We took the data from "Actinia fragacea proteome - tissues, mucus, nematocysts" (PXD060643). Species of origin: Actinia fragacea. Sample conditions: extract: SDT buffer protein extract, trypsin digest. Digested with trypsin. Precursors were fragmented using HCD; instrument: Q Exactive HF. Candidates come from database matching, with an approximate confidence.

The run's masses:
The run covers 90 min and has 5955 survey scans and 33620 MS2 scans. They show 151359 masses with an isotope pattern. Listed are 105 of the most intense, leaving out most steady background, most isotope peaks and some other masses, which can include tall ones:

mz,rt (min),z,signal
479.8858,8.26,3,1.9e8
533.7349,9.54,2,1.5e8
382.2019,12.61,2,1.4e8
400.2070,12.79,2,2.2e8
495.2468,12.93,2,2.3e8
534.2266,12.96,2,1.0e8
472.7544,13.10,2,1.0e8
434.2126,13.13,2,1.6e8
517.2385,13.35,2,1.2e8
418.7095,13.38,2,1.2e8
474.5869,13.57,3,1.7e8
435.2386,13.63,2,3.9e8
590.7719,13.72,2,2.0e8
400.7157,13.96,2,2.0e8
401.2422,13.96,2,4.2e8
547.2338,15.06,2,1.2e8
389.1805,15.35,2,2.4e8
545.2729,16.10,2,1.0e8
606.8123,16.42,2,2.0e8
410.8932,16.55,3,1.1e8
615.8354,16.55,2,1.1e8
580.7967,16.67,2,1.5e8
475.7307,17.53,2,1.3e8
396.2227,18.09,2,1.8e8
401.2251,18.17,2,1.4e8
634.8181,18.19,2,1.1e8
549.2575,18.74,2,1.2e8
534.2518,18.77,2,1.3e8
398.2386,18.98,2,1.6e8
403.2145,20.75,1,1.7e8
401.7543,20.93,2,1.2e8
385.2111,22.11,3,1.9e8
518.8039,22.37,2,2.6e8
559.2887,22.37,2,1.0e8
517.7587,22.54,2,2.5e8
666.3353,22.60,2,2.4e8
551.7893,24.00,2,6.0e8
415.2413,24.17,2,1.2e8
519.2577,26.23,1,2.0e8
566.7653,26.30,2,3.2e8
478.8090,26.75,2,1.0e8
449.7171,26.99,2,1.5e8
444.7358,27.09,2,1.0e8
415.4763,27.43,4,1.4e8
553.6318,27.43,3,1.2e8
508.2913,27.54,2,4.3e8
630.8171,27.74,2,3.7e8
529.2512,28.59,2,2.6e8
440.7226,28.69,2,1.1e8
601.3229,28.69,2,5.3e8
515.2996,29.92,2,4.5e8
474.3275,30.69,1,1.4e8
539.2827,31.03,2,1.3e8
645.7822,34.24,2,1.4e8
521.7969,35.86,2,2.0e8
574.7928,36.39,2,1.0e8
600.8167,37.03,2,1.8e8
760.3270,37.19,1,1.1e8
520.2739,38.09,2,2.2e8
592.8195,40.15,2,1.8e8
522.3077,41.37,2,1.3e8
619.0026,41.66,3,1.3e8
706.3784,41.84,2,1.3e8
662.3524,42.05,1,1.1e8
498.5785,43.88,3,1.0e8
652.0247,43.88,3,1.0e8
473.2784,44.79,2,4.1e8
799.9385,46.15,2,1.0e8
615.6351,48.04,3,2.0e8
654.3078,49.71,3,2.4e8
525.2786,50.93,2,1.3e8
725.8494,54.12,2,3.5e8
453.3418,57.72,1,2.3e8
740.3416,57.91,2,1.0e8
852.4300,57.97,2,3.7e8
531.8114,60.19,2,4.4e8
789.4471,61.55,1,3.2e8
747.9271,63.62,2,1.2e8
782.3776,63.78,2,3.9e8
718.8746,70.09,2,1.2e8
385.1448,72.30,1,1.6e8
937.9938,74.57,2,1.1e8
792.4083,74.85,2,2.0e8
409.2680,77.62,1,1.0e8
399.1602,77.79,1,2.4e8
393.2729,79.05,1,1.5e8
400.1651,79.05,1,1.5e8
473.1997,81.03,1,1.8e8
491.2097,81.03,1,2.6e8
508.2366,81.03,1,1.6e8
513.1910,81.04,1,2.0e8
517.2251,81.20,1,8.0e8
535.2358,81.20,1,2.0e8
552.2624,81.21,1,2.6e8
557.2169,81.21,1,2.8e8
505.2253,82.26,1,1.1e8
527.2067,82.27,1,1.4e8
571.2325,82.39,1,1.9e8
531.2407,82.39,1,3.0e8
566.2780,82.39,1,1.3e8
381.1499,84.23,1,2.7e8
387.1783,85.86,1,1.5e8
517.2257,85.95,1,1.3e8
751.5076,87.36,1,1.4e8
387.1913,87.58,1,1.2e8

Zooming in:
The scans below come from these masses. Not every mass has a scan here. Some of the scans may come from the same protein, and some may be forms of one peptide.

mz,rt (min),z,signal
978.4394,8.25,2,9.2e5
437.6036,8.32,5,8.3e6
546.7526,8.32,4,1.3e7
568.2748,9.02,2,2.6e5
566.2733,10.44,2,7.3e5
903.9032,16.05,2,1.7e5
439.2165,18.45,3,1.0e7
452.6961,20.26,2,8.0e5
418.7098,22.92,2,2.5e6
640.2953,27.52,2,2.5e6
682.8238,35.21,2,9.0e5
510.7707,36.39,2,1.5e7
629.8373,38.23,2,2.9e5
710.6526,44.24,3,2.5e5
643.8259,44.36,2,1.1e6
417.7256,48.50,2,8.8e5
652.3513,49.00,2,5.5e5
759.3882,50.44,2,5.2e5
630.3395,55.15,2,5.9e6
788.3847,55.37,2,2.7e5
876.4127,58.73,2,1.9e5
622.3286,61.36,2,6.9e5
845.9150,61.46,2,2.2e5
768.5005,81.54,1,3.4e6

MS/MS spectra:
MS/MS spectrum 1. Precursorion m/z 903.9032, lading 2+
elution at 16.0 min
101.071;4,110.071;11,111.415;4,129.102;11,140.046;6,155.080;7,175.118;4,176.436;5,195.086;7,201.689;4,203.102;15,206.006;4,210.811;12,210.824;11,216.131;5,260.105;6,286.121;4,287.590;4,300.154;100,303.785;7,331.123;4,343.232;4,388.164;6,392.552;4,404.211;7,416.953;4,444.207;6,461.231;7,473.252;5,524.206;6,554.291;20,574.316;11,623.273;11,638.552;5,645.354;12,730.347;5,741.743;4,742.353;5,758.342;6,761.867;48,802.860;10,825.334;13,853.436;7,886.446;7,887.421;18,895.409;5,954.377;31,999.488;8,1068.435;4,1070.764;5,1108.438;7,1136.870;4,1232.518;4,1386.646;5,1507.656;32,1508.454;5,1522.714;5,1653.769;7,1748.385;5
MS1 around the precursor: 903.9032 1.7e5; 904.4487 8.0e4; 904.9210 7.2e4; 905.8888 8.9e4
First choice: no peptide assigned

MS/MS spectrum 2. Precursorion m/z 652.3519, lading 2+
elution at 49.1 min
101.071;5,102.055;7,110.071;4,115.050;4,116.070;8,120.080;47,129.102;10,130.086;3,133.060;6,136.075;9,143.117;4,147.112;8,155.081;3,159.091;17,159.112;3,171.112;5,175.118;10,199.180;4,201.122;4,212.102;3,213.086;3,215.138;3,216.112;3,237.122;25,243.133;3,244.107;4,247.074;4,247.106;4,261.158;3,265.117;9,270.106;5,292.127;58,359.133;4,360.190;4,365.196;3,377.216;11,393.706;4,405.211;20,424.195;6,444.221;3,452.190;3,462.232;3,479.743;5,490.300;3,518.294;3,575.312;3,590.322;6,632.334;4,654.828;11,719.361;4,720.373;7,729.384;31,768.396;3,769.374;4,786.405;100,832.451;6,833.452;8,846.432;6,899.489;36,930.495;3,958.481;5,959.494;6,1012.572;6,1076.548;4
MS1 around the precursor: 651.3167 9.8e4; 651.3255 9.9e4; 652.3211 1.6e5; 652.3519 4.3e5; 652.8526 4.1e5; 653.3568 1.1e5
First choice: AVAYLNVDSPVR
Confidence: high
Source protein: glutamate carboxypeptidase II (LOC116292985, A0A6P8HIJ9, Actinia tenebrosa)
Matched peaks: 175.118 y1 +R | 786.405 y7 | 393.706 y7++ | 899.489 y8 +L | 171.112 b2 +AV | 405.211 b4 +AY | 518.294 b5 +L | 632.334 b6 +N | 846.432 b8 +VD | 768.396 y7-H2O | 769.374 y7-NH3 | 143.117 a2 | 377.216 a4 | 490.300 a5 | 462.232 int. AYLN | 136.075 Y immonium

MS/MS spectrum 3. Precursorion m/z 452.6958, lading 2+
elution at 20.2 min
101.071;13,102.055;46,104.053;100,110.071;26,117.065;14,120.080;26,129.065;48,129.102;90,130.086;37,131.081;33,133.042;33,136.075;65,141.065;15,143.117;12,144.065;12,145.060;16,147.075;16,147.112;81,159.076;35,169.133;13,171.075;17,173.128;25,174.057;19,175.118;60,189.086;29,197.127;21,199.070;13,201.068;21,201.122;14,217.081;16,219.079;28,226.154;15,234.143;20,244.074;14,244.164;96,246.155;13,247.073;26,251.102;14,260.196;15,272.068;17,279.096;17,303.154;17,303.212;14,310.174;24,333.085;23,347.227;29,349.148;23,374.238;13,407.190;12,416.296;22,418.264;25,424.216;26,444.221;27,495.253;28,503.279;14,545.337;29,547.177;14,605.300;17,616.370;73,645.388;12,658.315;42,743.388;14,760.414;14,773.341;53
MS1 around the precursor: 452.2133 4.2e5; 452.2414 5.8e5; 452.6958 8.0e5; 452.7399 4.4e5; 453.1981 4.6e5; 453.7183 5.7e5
First choice: MDYANYK
Confidence: high
Source protein: NADH dehydrogenase [ubiquinone] 1 beta subcomplex subunit 9 (LOC116296596, A0A6P8HYX0, Actinia tenebrosa)
Matched peaks: 147.112 y1 +K | 310.174 y2 +Y | 424.216 y3 +N | 495.253 y4 +A | 658.315 y5 +Y | 773.341 y6 +D | 247.073 b2 +MD | 129.102 y1-H2O | 130.086 y1-NH3 | 407.190 y3-NH3 | 219.079 a2 | 349.148 int. YAN | 104.053 M immonium | 136.075 Y immonium

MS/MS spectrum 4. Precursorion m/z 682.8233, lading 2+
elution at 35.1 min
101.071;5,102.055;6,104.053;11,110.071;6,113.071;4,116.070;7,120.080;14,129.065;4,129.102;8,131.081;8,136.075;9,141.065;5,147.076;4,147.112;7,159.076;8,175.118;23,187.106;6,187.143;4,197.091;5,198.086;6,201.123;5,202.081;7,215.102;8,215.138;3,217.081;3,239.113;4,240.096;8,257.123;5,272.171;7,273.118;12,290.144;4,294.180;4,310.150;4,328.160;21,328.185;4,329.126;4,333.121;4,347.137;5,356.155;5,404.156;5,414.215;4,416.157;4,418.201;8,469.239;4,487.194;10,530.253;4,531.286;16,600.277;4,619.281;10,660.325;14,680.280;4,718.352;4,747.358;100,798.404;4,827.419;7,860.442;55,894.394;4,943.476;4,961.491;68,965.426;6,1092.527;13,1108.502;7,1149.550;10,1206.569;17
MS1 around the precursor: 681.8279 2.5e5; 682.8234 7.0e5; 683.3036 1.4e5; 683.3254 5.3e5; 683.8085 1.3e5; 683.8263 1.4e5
First choice: ASGGMTISELQDR
Confidence: high
Source protein: Acyl carrier protein (LOC116308882, A0A6P8JG38, Actinia tenebrosa)
Matched peaks: 175.118 y1 +R | 290.144 y2 +D | 418.201 y3 +Q | 531.286 y4 +L | 660.325 y5 +E | 747.358 y6 +S | 860.442 y7 +I | 961.491 y8 +T | 1092.527 y9 +M | 1149.550 y10 +G | 1206.569 y11 +G | 159.076 b2 +AS | 273.118 b4 +GG | 404.156 b5 +M | 943.476 y8-H2O | 141.065 b2-H2O | 198.086 b3-H2O | 487.194 b6-H2O | 600.277 b7-H2O | 131.081 a2 | 187.143 int. TI-CO | 201.123 int. IS | 202.081 int. SGG | 215.138 int. TI | 217.081 int. SE | 333.121 int. SGGM | 347.137 int. GGMT | 101.071 Q immonium | 102.055 E immonium | 104.053 M immonium

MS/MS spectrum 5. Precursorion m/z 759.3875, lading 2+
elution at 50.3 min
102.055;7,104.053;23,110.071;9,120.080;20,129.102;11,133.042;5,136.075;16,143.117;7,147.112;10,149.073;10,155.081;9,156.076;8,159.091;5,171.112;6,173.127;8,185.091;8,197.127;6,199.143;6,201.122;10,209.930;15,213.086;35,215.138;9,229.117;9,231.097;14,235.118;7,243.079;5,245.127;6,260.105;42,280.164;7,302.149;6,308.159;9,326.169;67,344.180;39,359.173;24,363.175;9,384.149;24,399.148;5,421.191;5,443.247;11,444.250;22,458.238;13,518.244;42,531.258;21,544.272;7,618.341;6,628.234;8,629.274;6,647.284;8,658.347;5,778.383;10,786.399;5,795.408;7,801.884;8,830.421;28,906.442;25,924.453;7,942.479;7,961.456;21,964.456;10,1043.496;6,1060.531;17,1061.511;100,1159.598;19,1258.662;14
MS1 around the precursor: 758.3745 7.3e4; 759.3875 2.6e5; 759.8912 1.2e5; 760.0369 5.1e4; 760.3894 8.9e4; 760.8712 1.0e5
First choice: MQVVVMPDEGVSVK
Confidence: high
Source protein: Lethal(2) giant larvae protein homolog 1-like isoform X1 (LOC116296285, A0A6P8I5D4, Actinia tenebrosa)
Matched peaks: 147.112 y1 +K | 618.341 y6 | 830.421 y8 +PD | 961.456 y9 +M | 1060.531 y10 +V | 1159.598 y11 +V | 1258.662 y12 +V | 260.105 b2 +MQ | 359.173 b3 +V | 458.238 b4 +V | 129.102 y1-H2O | 1043.496 y10-NH3 | 243.079 b2-NH3 | 399.148 int. PDEG | 102.055 E immonium | 104.053 M immonium

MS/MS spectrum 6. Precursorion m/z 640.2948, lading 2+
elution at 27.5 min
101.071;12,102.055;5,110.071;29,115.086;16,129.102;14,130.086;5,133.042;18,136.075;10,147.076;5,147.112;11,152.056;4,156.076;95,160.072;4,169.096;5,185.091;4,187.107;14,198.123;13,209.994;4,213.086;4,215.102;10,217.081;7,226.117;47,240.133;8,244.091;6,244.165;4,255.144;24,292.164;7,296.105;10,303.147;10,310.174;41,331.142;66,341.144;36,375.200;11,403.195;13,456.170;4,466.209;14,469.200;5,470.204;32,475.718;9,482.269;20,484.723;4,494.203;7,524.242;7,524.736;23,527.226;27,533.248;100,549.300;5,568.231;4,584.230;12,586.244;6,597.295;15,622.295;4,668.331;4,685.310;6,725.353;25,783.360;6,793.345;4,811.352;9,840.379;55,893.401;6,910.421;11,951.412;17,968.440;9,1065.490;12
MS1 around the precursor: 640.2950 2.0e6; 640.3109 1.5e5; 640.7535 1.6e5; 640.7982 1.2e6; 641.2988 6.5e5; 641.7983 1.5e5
First choice: VDPQDGADGGLVH
Confidence: high
Source protein: Protein SET-like (LOC116305525, A0A6P8IW64, Actinia tenebrosa)
Matched peaks: 156.076 y1 +H | 255.144 y2 +V | 482.269 y5 +GGL | 597.295 y6 +D | 668.331 y7 +A | 725.353 y8 +G | 840.379 y9 +D | 968.440 y10 +Q | 484.723 y10++ | 1065.490 y11 +P | 533.248 y11++ | 215.102 b2 +VD | 951.412 y10-NH3 | 475.718 y10-H2O++ | 524.242 y11-H2O++ | 524.736 y11-NH3++ | 187.107 a2 | 185.091 int. DP-CO | 198.123 int. PQ-CO | 213.086 int. DP | 226.117 int. PQ | 244.091 int. QD | 341.144 int. DPQ | 456.170 int. DPQD | 469.200 int. PQDGA | 584.230 int. PQDGAD | 101.071 Q immonium | 110.071 H immonium

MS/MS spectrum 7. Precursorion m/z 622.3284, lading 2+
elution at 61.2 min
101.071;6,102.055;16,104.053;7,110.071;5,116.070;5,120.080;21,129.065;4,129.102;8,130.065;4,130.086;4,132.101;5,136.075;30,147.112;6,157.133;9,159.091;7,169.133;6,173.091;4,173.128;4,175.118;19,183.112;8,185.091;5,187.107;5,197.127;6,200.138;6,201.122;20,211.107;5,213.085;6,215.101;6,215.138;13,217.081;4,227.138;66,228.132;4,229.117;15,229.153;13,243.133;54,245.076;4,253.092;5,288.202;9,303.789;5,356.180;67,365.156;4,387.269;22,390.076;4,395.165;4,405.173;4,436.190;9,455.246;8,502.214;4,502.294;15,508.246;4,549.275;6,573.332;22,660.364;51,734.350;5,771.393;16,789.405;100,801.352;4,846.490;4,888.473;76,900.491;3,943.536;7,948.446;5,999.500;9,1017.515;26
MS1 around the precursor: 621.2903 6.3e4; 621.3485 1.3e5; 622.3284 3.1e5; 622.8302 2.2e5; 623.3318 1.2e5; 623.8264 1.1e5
First choice: [Acetyl]-ALEVESADVIR
Confidence: high
Source protein: WD40 repeat-containing protein SMU1 (LOC116307026, A0A6P8J0N8, Actinia tenebrosa)
Matched peaks: 175.118 y1 +R | 288.202 y2 +I | 387.269 y3 +V | 502.294 y4 +D | 573.332 y5 +A | 660.364 y6 +S | 789.405 y7 +E | 888.473 y8 +V | 1017.515 y9 +E | 227.138 b2 +[Acetyl]-AL | 356.180 b3 +E | 455.246 b4 +V | 771.393 y7-H2O | 999.500 y9-H2O | 187.107 int. DV-CO | 201.122 int. EV-CO | 211.107 int. EV-H2O | 215.101 int. DV | 215.138 int. LE-CO | 217.081 int. ES | 229.117 int. EV | 243.133 int. LE | 102.055 E immonium

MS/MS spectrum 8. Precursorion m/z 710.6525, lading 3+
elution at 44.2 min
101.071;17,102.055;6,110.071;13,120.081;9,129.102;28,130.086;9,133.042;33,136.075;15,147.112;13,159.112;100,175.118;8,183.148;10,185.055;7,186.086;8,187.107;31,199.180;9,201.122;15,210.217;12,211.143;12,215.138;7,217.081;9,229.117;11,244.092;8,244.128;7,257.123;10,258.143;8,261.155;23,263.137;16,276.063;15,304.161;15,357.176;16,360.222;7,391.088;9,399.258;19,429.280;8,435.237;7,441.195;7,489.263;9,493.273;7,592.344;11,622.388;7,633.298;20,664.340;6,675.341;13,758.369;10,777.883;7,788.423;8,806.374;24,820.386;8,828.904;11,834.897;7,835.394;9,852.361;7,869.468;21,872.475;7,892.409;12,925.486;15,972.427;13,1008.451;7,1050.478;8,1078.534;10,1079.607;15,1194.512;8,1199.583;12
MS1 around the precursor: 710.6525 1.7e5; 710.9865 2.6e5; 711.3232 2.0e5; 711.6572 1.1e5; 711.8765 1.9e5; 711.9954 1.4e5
First choice: SVC[Carbamidomethyl]DDGEQNSIHLWEVNK
Confidence: high
Source protein: Lethal(2) giant larvae protein homolog 1-like isoform X1 (LOC116296285, A0A6P8I5D4, Actinia tenebrosa)
Matched peaks: 147.112 y1 +K | 261.155 y2 +N | 360.222 y3 +V | 489.263 y4 +E | 675.341 y5 +W | 788.423 y6 +L | 925.486 y7 +H | 834.897 y14++ | 892.409 y15++ +D | 972.427 y16++ +C[Carbamidomethyl] | 187.107 b2 +SV | 129.102 y1-H2O | 130.086 y1-NH3 | 244.128 y2-NH3 | 159.112 a2 | 391.088 int. C[Carbamidomethyl]DD | 101.071 Q immonium | 102.055 E immonium | 110.071 H immonium | 133.042 C(cam) immonium | 835.394 y14++ 13C

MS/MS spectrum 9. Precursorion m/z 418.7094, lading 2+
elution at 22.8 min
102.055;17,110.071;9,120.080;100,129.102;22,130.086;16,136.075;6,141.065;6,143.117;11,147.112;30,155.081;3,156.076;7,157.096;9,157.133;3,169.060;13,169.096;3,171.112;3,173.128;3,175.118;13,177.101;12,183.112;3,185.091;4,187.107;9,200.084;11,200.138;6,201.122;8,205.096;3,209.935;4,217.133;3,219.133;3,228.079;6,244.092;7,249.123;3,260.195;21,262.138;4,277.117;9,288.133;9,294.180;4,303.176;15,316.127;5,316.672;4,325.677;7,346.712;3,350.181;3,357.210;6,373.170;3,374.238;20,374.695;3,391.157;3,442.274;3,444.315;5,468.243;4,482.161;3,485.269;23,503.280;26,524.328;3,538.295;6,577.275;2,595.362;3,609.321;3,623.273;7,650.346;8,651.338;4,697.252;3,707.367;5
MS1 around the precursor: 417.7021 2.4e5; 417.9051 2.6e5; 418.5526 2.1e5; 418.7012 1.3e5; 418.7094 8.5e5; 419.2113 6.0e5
First choice: EGFENLK
Confidence: high
Source protein: Lethal(2) giant larvae protein homolog 1-like isoform X1 (LOC116296285, A0A6P8I5D4, Actinia tenebrosa)
Matched peaks: 147.112 y1 +K | 260.195 y2 +L | 374.238 y3 +N | 503.280 y4 +E | 650.346 y5 +F | 325.677 y5++ | 707.367 y6 +G | 129.102 y1-H2O | 130.086 y1-NH3 | 357.210 y3-NH3 | 485.269 y4-H2O | 316.672 y5-H2O++ | 169.060 b2-H2O | 316.127 b3-H2O | 102.055 a1 | 177.101 int. GF-CO | 205.096 int. GF | 244.092 int. EN | 249.123 int. FE-CO | 277.117 int. FE | 391.157 int. FEN | 120.080 F immonium

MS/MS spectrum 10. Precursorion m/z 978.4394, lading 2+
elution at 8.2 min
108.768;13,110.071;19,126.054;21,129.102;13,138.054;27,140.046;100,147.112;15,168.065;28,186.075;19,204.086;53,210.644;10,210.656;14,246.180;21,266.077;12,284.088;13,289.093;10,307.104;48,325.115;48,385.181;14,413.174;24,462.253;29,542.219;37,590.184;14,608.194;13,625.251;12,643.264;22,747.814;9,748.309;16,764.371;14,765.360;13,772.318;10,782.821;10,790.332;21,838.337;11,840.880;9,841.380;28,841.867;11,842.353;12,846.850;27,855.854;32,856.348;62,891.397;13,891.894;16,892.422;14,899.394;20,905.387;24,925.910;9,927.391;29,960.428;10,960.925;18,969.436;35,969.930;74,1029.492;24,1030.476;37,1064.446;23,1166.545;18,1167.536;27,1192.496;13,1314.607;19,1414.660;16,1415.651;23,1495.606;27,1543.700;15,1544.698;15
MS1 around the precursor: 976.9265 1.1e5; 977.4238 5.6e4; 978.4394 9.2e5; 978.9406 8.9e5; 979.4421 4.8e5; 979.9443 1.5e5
First choice: SSTHETFHHQTSNSEVK
Confidence: high
Source protein: Lethal(2) giant larvae protein homolog 1-like isoform X1 (LOC116296285, A0A6P8I5D4, Actinia tenebrosa)
Matched peaks: 147.112 y1 +K | 246.180 y2 +V | 462.253 y4 +SE | 764.371 y7 +TSN | 892.422 y8 +Q | 1029.492 y9 +H | 1166.545 y10 +H | 1414.660 y12 +TF | 1543.700 y13 +E | 840.880 y14++ +H | 891.397 y15++ +T | 413.174 b4 | 542.219 b5 +E | 643.264 b6 +T | 790.332 b7 +F | 927.391 b8 +H | 1064.446 b9 +H | 1192.496 b10 +Q | 747.814 b13++ +TSN | 855.854 b15++ +SE | 905.387 b16++ +V | 129.102 y1-H2O | 925.910 y16-H2O++ | 625.251 b6-H2O | 772.318 b7-H2O | 782.821 b14-NH3++ | 846.850 b15-H2O++ | 385.181 a4 | 899.394 a8 | 969.436 precursor-H2O++ | 969.930 precursor-NH3++ | 110.071 H immonium | 856.348 b15++ 13C | 891.894 y15++ 13C | 1415.651 y12 13C | 1544.698 y13 13C

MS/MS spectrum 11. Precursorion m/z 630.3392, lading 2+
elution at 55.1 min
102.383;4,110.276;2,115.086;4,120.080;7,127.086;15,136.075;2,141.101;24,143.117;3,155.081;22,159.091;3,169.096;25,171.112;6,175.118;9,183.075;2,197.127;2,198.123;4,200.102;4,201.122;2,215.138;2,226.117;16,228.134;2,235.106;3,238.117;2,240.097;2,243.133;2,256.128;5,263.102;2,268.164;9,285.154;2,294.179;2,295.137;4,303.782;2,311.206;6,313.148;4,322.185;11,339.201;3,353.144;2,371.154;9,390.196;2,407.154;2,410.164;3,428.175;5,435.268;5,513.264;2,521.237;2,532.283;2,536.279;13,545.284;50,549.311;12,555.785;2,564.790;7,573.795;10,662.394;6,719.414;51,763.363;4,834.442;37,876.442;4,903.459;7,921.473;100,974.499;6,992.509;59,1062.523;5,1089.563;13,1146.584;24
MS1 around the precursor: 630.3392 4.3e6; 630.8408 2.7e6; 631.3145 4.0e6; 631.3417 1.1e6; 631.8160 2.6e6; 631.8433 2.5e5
First choice: IGPASDGLNIFR
Confidence: high
Source protein: Uncharacterized protein LOC116300941 (LOC116300941, A0A6P8IGE3, Actinia tenebrosa)
Matched peaks: 175.118 y1 +R | 322.185 y2 +F | 435.268 y3 +I | 549.311 y4 +N | 662.394 y5 +L | 719.414 y6 +G | 834.442 y7 +D | 921.473 y8 +S | 992.509 y9 +A | 1089.563 y10 +P | 545.284 y10++ | 1146.584 y11 +G | 573.795 y11++ | 171.112 b2 +IG | 268.164 b3 +P | 339.201 b4 +A | 532.283 y4-NH3 | 903.459 y8-H2O | 974.499 y9-H2O | 536.279 y10-H2O++ | 564.790 y11-H2O++ | 143.117 a2 | 311.206 a4 | 127.086 int. GP-CO | 141.101 int. PA-CO | 155.081 int. GP | 169.096 int. PA | 226.117 int. GPA | 228.134 int. LN | 238.117 int. PAS-H2O | 256.128 int. PAS | 285.154 int. GLN | 313.148 int. GPAS | 371.154 int. PASD | 428.175 int. PASDG | 120.080 F immonium

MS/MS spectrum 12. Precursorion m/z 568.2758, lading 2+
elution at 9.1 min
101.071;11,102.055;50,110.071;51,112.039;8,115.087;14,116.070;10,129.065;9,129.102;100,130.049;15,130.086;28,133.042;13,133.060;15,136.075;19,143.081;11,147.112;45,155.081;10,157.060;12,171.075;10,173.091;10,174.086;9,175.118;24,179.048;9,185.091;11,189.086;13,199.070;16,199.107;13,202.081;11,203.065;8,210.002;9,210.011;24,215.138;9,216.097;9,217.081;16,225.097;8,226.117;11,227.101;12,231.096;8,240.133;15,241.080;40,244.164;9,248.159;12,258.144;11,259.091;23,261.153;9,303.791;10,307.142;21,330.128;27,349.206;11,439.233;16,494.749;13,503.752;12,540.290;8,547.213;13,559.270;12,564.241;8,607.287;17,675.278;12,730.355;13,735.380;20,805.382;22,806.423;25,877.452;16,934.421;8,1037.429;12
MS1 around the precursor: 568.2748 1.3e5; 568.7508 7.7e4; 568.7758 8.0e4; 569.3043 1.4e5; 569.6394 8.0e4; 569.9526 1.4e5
First choice: [Acetyl]-SEAAKEETTK
Confidence: high
Source protein: Dynein heavy chain 5, axonemal-like (LOC116307307, A0A6P8J1I2, Actinia tenebrosa)
Matched peaks: 147.112 y1 +K | 248.159 y2 +T | 349.206 y3 +T | 607.287 y5 +EE | 735.380 y6 +K | 806.423 y7 +A | 877.452 y8 +A | 439.233 y8++ | 503.752 y9++ +E | 130.049 b1 +[Acetyl]-S | 259.091 b2 +E | 330.128 b3 +A | 129.102 y1-H2O | 130.086 y1-NH3 | 494.749 y9-H2O++ | 241.080 b2-H2O | 102.055 a1 | 231.096 a2 | 559.270 precursor-H2O++

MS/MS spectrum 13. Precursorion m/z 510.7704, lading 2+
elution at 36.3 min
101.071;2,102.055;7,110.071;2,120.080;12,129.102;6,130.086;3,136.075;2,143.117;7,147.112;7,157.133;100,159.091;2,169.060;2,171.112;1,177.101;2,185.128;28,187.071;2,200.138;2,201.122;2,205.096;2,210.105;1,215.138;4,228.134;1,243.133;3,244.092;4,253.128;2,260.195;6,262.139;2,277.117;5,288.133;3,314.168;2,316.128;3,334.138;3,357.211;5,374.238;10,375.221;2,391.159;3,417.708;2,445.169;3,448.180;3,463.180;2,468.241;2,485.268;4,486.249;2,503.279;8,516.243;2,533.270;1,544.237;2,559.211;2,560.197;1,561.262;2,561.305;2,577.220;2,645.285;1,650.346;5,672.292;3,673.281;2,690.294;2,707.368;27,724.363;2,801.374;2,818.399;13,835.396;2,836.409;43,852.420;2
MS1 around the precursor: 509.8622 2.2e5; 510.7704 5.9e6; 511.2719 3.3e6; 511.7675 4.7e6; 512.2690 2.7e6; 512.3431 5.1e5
Relative to scan 9, this peptide measures about 184.12 Da heavier. Recurring here: scan 9's y1, y2, y3, y4, y5 and y6.
First choice: AIEGFENLK
Confidence: high
Source protein: Lethal(2) giant larvae protein homolog 1-like isoform X1 (LOC116296285, A0A6P8I5D4, Actinia tenebrosa)
Matched peaks: 147.112 y1 +K | 260.195 y2 +L | 374.238 y3 +N | 503.279 y4 +E | 650.346 y5 +F | 707.368 y6 +G | 836.409 y7 +E | 185.128 b2 +AI | 314.168 b3 +E | 129.102 y1-H2O | 130.086 y1-NH3 | 357.211 y3-NH3 | 485.268 y4-H2O | 486.249 y4-NH3 | 818.399 y7-H2O | 157.133 a2 | 169.060 int. EG-H2O | 177.101 int. GF-CO | 187.071 int. EG | 200.138 int. NL-CO | 205.096 int. GF | 215.138 int. IE-CO | 228.134 int. NL | 243.133 int. IE | 244.092 int. EN | 277.117 int. FE | 316.128 int. EGF-H2O | 334.138 int. EGF | 391.159 int. FEN | 448.180 int. GFEN | 463.180 int. EGFE | 102.055 E immonium | 120.080 F immonium

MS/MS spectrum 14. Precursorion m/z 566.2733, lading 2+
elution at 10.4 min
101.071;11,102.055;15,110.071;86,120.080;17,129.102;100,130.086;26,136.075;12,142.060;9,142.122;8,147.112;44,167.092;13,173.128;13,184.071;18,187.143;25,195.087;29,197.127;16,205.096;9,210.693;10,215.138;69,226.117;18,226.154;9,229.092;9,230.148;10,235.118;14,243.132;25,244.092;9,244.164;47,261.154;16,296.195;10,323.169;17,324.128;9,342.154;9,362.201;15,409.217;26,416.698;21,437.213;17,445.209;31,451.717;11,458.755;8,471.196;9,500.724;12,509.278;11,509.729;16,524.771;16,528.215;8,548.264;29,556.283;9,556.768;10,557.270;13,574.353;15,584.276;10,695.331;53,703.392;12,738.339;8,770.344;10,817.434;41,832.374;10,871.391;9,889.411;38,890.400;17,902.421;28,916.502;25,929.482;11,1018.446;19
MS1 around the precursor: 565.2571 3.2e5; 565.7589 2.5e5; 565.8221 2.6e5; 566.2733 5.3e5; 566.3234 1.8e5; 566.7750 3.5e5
First choice: IEGHFGETNK
Confidence: high
Source protein: Uncharacterized protein LOC116300941 (LOC116300941, A0A6P8IGE3, Actinia tenebrosa)
Matched peaks: 147.112 y1 +K | 261.154 y2 +N | 362.201 y3 +T | 548.264 y5 +GE | 695.331 y6 +F | 416.698 y7++ +H | 889.411 y8 +G | 445.209 y8++ | 1018.446 y9 +E | 509.729 y9++ | 243.132 b2 +IE | 437.213 b4 +GH | 584.276 b5 +F | 770.344 b7 +GE | 871.391 b8 +T | 129.102 y1-H2O | 130.086 y1-NH3 | 500.724 y9-H2O++ | 215.138 a2 | 409.217 a4 | 556.283 a5 | 557.270 precursor-H2O++ | 167.092 int. GH-CO | 195.087 int. GH | 205.096 int. FG | 324.128 int. EGH | 342.154 int. GHF | 471.196 int. EGHF | 102.055 E immonium | 110.071 H immonium | 120.080 F immonium

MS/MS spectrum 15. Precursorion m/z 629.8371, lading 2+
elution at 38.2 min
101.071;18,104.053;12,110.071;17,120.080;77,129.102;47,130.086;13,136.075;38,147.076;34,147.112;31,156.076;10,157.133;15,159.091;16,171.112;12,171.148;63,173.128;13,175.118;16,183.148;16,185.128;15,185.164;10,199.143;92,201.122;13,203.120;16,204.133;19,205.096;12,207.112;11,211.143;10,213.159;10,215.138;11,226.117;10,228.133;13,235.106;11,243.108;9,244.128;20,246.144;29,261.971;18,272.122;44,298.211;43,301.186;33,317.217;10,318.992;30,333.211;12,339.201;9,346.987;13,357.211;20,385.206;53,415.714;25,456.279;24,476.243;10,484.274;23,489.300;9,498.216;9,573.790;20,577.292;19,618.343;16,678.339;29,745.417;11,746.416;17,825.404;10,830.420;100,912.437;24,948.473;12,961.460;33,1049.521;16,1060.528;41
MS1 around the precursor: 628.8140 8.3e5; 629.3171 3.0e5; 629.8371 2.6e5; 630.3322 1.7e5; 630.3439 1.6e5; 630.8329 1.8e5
Relative to scan 5, this peptide measures about 259.10 Da lighter. Recurring here: that scan's y1, y6, y8, y9 and y10. Shifted by that mass: scan 5's b4 to 199.143 (b2 here).
First choice: VVVMPDEGVSVK
Confidence: high
Source protein: Lethal(2) giant larvae protein homolog 1-like isoform X1 (LOC116296285, A0A6P8I5D4, Actinia tenebrosa)
Matched peaks: 147.112 y1 +K | 333.211 y3 +SV | 489.300 y5 +GV | 618.343 y6 +E | 830.420 y8 +PD | 415.714 y8++ | 961.460 y9 +M | 1060.528 y10 +V | 199.143 b2 +VV | 298.211 b3 +V | 129.102 y1-H2O | 130.086 y1-NH3 | 171.148 a2 | 226.117 int. GVS-H2O | 244.128 int. GVS | 498.216 int. PDEGV | 104.053 M immonium

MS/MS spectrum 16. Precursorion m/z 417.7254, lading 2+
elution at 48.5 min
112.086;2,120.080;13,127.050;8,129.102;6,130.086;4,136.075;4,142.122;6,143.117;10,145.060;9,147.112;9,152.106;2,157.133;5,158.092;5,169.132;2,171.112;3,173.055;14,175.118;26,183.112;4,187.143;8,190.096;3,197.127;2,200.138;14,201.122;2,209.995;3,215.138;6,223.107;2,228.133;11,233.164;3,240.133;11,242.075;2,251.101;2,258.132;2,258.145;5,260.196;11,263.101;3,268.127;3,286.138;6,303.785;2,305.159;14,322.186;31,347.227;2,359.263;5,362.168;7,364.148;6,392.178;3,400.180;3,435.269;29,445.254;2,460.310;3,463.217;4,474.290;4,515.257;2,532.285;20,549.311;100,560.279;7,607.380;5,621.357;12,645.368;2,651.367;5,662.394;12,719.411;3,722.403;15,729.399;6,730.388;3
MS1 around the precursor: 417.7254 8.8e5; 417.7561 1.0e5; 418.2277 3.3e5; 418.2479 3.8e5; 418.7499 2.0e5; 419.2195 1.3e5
Compared with scan 11, this peptide measures about 425.23 Da lighter. Recurring here: that scan's y1, y2, y3, y4, y5 and y6.
First choice: DGLNIFR
Confidence: high
Source protein: Uncharacterized protein LOC116300941 (LOC116300941, A0A6P8IGE3, Actinia tenebrosa)
Matched peaks: 175.118 y1 +R | 322.186 y2 +F | 435.269 y3 +I | 549.311 y4 +N | 662.394 y5 +L | 719.411 y6 +G | 173.055 b2 +DG | 286.138 b3 +L | 400.180 b4 +N | 158.092 y1-NH3 | 305.159 y2-NH3 | 532.285 y4-NH3 | 645.368 y5-NH3 | 268.127 b3-H2O | 145.060 a2 | 258.145 a3 | 143.117 int. GL-CO | 171.112 int. GL | 200.138 int. LN-CO | 228.133 int. LN | 112.086 R-NH3 immonium | 120.080 F immonium

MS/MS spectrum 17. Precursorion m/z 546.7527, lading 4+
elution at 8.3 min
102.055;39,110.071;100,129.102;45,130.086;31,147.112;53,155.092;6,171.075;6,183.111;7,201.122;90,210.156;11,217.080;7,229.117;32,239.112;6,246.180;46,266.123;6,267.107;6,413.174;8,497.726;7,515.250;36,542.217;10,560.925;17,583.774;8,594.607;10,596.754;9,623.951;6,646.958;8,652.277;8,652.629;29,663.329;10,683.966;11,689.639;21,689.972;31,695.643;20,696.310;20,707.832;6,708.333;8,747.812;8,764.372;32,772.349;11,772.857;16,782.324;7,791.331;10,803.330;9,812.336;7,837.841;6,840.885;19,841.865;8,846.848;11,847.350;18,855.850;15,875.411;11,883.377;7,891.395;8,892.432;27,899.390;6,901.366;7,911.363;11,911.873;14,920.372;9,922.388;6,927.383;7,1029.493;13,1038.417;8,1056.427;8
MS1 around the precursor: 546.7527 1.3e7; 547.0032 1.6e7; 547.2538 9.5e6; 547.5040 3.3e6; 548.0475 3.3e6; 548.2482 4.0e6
Relative to scan 10, this peptide measures about 228.12 Da heavier. Recurring here: that scan's y1, y2, y7, y8, y9 and y14++.
First choice: VESSTHETFHHQTSNSEVK
Confidence: high
Source protein: Lethal(2) giant larvae protein homolog 1-like isoform X1 (LOC116296285, A0A6P8I5D4, Actinia tenebrosa)
Matched peaks: 147.112 y1 +K | 246.180 y2 +V | 663.329 y6 | 764.372 y7 +T | 892.432 y8 +Q | 1029.493 y9 +H | 515.250 y9++ | 583.774 y10++ +H | 707.832 y12++ +TF | 772.349 y13++ +E | 840.885 y14++ +H | 560.925 y14+++ | 594.607 y15+++ +T | 652.629 y17+++ +SS | 695.643 y18+++ +E | 229.117 b2 +VE | 129.102 y1-H2O | 130.086 y1-NH3 | 875.411 y8-NH3 | 201.122 a2 | 217.080 int. ES | 239.112 int. TH | 266.123 int. HQ | 267.107 int. HE | 413.174 int. SSTH | 102.055 E immonium | 110.071 H immonium | 708.333 y12++ 13C | 772.857 y13++ 13C

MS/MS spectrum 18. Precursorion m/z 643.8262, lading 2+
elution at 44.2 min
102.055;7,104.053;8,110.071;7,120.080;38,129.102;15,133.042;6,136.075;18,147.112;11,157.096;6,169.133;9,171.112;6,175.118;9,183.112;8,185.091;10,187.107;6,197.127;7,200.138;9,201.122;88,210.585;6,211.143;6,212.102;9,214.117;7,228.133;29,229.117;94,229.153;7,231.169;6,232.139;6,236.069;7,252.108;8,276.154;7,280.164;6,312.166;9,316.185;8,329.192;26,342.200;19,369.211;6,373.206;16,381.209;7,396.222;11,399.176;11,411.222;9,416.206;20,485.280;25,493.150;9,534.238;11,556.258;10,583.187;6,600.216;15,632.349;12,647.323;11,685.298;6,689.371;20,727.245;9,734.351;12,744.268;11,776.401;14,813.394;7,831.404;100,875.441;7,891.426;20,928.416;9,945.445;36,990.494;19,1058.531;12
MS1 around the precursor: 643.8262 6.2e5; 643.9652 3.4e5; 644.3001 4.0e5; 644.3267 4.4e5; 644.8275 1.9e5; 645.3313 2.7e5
First choice: DLLNPSLEEEK
Confidence: high
Source protein: 40S ribosomal protein S27 (LOC116298930, A0A6P8ICE8, Actinia tenebrosa)
Matched peaks: 147.112 y1 +K | 276.154 y2 +E | 534.238 y4 +EE | 647.323 y5 +L | 734.351 y6 +S | 831.404 y7 +P | 416.206 y7++ | 945.445 y8 +N | 1058.531 y9 +L | 229.117 b2 +DL | 342.200 b3 +L | 129.102 y1-H2O | 813.394 y7-H2O | 928.416 y8-NH3 | 201.122 a2 | 157.096 int. PS-CO | 185.091 int. PS | 200.138 int. LN-CO | 212.102 int. NP | 228.133 int. LN | 556.258 int. PSLEE | 685.298 int. PSLEEE | 102.055 E immonium

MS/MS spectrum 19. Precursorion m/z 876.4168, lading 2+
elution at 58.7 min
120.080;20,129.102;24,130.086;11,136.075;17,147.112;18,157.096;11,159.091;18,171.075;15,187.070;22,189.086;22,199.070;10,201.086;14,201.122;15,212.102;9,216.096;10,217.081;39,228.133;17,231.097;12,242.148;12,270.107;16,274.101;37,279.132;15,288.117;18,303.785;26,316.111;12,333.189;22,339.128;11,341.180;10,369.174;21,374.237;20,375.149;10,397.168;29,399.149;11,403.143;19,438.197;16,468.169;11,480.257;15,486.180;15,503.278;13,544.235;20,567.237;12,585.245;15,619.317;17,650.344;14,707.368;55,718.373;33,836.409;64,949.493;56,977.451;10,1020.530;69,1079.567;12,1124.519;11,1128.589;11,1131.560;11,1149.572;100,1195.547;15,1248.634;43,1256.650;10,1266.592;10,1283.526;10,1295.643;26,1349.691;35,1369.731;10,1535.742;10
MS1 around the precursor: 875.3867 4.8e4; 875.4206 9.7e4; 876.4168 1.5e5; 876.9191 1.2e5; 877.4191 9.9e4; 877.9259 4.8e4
Against scan 13, the neutral mass is about 731.29 Da heavier. Shared peaks include scan 13's y1, y3, y4, y5, y6 and y7.
First choice: SEGETVEAIEGFENLK
Confidence: high
Source protein: Lethal(2) giant larvae protein homolog 1-like isoform X1 (LOC116296285, A0A6P8I5D4, Actinia tenebrosa)
Matched peaks: 147.112 y1 +K | 374.237 y3 +NL | 503.278 y4 +E | 650.344 y5 +F | 707.368 y6 +G | 836.409 y7 +E | 949.493 y8 +I | 1020.530 y9 +A | 1149.572 y10 +E | 1248.634 y11 +V | 1349.691 y12 +T | 1535.742 y14 +GE | 217.081 b2 +SE | 274.101 b3 +G | 403.143 b4 +E | 129.102 y1-H2O | 130.086 y1-NH3 | 1131.560 y10-H2O | 199.070 b2-H2O | 486.180 b5-H2O | 585.245 b6-H2O | 189.086 a2 | 375.149 a4 | 187.070 int. EG | 201.086 int. EA | 201.122 int. TV | 228.133 int. NL | 231.097 int. ET | 270.107 int. GET-H2O | 288.117 int. GET | 316.111 int. EGE | 120.080 F immonium

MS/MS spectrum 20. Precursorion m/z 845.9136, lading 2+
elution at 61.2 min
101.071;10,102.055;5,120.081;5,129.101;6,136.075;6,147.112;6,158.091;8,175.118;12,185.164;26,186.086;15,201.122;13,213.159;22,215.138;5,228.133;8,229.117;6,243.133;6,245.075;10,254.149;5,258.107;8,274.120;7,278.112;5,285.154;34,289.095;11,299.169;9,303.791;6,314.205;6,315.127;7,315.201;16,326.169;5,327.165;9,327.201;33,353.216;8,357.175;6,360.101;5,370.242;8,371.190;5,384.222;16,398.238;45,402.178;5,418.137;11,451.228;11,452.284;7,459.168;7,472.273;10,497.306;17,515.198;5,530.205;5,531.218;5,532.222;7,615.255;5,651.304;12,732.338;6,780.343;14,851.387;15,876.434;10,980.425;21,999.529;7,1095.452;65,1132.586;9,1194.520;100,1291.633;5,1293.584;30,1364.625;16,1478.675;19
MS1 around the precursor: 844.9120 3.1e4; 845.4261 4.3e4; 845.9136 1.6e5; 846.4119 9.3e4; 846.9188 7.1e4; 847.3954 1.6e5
First choice: VINAVVDEAEAEFER
Confidence: high
Source protein: NADH dehydrogenase [ubiquinone] 1 beta subcomplex subunit 9 (LOC116296596, A0A6P8HYX0, Actinia tenebrosa)
Matched peaks: 175.118 y1 +R | 451.228 y3 +FE | 651.304 y5 +AE | 780.343 y6 +E | 851.387 y7 +A | 980.425 y8 +E | 1095.452 y9 +D | 1194.520 y10 +V | 1293.584 y11 +V | 1364.625 y12 +A | 1478.675 y13 +N | 213.159 b2 +VI | 327.201 b3 +N | 398.238 b4 +A | 497.306 b5 +V | 158.091 y1-NH3 | 185.164 a2 | 370.242 a4 | 186.086 int. NA | 228.133 int. IN | 245.075 int. DE | 285.154 int. NAV | 299.169 int. INA | 384.222 int. NAVV | 102.055 E immonium | 120.081 F immonium

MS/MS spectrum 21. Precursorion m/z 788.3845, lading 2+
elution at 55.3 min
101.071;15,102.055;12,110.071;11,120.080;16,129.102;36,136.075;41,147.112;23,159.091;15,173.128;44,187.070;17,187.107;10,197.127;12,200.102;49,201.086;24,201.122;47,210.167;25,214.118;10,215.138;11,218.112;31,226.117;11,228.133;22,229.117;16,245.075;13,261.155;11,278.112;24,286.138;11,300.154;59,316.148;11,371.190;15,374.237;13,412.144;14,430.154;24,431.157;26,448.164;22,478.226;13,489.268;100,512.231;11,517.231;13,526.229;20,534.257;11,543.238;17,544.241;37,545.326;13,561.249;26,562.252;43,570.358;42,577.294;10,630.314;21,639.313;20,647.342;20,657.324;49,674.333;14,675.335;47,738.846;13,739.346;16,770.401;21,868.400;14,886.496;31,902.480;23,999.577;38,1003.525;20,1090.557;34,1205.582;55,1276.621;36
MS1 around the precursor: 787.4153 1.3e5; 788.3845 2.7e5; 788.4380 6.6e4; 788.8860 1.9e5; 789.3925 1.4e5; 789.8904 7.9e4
First choice: ADLADSTDELGEVIK
Confidence: high
Source protein: Protein SET-like (LOC116305525, A0A6P8IW64, Actinia tenebrosa)
Matched peaks: 147.112 y1 +K | 545.326 y5 | 902.480 y8 +DEL | 1003.525 y9 +T | 1090.557 y10 +S | 1205.582 y11 +D | 1276.621 y12 +A | 187.070 b2 +AD | 300.154 b3 +L | 371.190 b4 +A | 129.102 y1-H2O | 286.138 int. GEV | 102.055 E immonium

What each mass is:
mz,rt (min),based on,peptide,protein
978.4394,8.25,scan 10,SSTHETFHHQTSNSEVK,Lethal(2) giant larvae protein homolog 1-like isoform X1 (A0A6P8I5D4)
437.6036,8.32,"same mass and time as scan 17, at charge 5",VESSTHETFHHQTSNSEVK,Lethal(2) giant larvae protein homolog 1-like isoform X1 (A0A6P8I5D4)
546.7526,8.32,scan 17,VESSTHETFHHQTSNSEVK,Lethal(2) giant larvae protein homolog 1-like isoform X1 (A0A6P8I5D4)
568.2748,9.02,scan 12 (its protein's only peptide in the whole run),[Acetyl]-SEAAKEETTK,"Dynein heavy chain 5, axonemal-like (A0A6P8J1I2) (rests on one peptide)"
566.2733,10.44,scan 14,IEGHFGETNK,Uncharacterized protein LOC116300941 (A0A6P8IGE3)
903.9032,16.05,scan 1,not assigned,-
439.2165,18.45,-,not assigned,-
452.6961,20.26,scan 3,MDYANYK,NADH dehydrogenase [ubiquinone] 1 beta subcomplex subunit 9 (A0A6P8HYX0)
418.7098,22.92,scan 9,EGFENLK,Lethal(2) giant larvae protein homolog 1-like isoform X1 (A0A6P8I5D4)
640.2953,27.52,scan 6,VDPQDGADGGLVH,Protein SET-like (A0A6P8IW64)
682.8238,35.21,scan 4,ASGGMTISELQDR,Acyl carrier protein (A0A6P8JG38)
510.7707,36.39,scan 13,AIEGFENLK,Lethal(2) giant larvae protein homolog 1-like isoform X1 (A0A6P8I5D4)
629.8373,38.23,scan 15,VVVMPDEGVSVK,Lethal(2) giant larvae protein homolog 1-like isoform X1 (A0A6P8I5D4)
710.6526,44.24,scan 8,SVC[Carbamidomethyl]DDGEQNSIHLWEVNK,Lethal(2) giant larvae protein homolog 1-like isoform X1 (A0A6P8I5D4)
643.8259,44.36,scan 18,DLLNPSLEEEK,40S ribosomal protein S27 (A0A6P8ICE8)
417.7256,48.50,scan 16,DGLNIFR,Uncharacterized protein LOC116300941 (A0A6P8IGE3)
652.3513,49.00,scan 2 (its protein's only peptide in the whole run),AVAYLNVDSPVR,glutamate carboxypeptidase II (A0A6P8HIJ9) (rests on one peptide)
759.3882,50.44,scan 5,MQVVVMPDEGVSVK,Lethal(2) giant larvae protein homolog 1-like isoform X1 (A0A6P8I5D4)
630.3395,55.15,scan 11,IGPASDGLNIFR,Uncharacterized protein LOC116300941 (A0A6P8IGE3)
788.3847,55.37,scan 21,ADLADSTDELGEVIK,Protein SET-like (A0A6P8IW64)
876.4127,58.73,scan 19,SEGETVEAIEGFENLK,Lethal(2) giant larvae protein homolog 1-like isoform X1 (A0A6P8I5D4)
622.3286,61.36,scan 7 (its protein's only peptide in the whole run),[Acetyl]-ALEVESADVIR,WD40 repeat-containing protein SMU1 (A0A6P8J0N8) (rests on one peptide)
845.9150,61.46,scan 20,VINAVVDEAEAEFER,NADH dehydrogenase [ubiquinone] 1 beta subcomplex subunit 9 (A0A6P8HYX0)
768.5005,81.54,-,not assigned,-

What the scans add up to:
- Scans 3 and 20: 2 peptides of NADH dehydrogenase [ubiquinone] 1 beta subcomplex subunit 9 (LOC116296596, A0A6P8HYX0, Actinia tenebrosa). These scans cover residues 62-76 and 119-125 of its 127 residues.
- Scans 5, 8, 9, 10, 13, 15, 17 and 19: 8 peptides of Lethal(2) giant larvae protein homolog 1-like isoform X1 (LOC116296285, A0A6P8I5D4, Actinia tenebrosa). These scans cover residues 95-112, 1037-1050, 1055-1073 and 1121-1136 of its 1192 residues.
- Scans 6 and 21: 2 peptides of Protein SET-like (LOC116305525, A0A6P8IW64, Actinia tenebrosa). These scans cover residues 14-26 and 191-205 of its 358 residues.
- Scans 11, 14 and 16: 3 peptides of Uncharacterized protein LOC116300941 (LOC116300941, A0A6P8IGE3, Actinia tenebrosa). These scans cover residues 60-69 and 115-126 of its 209 residues.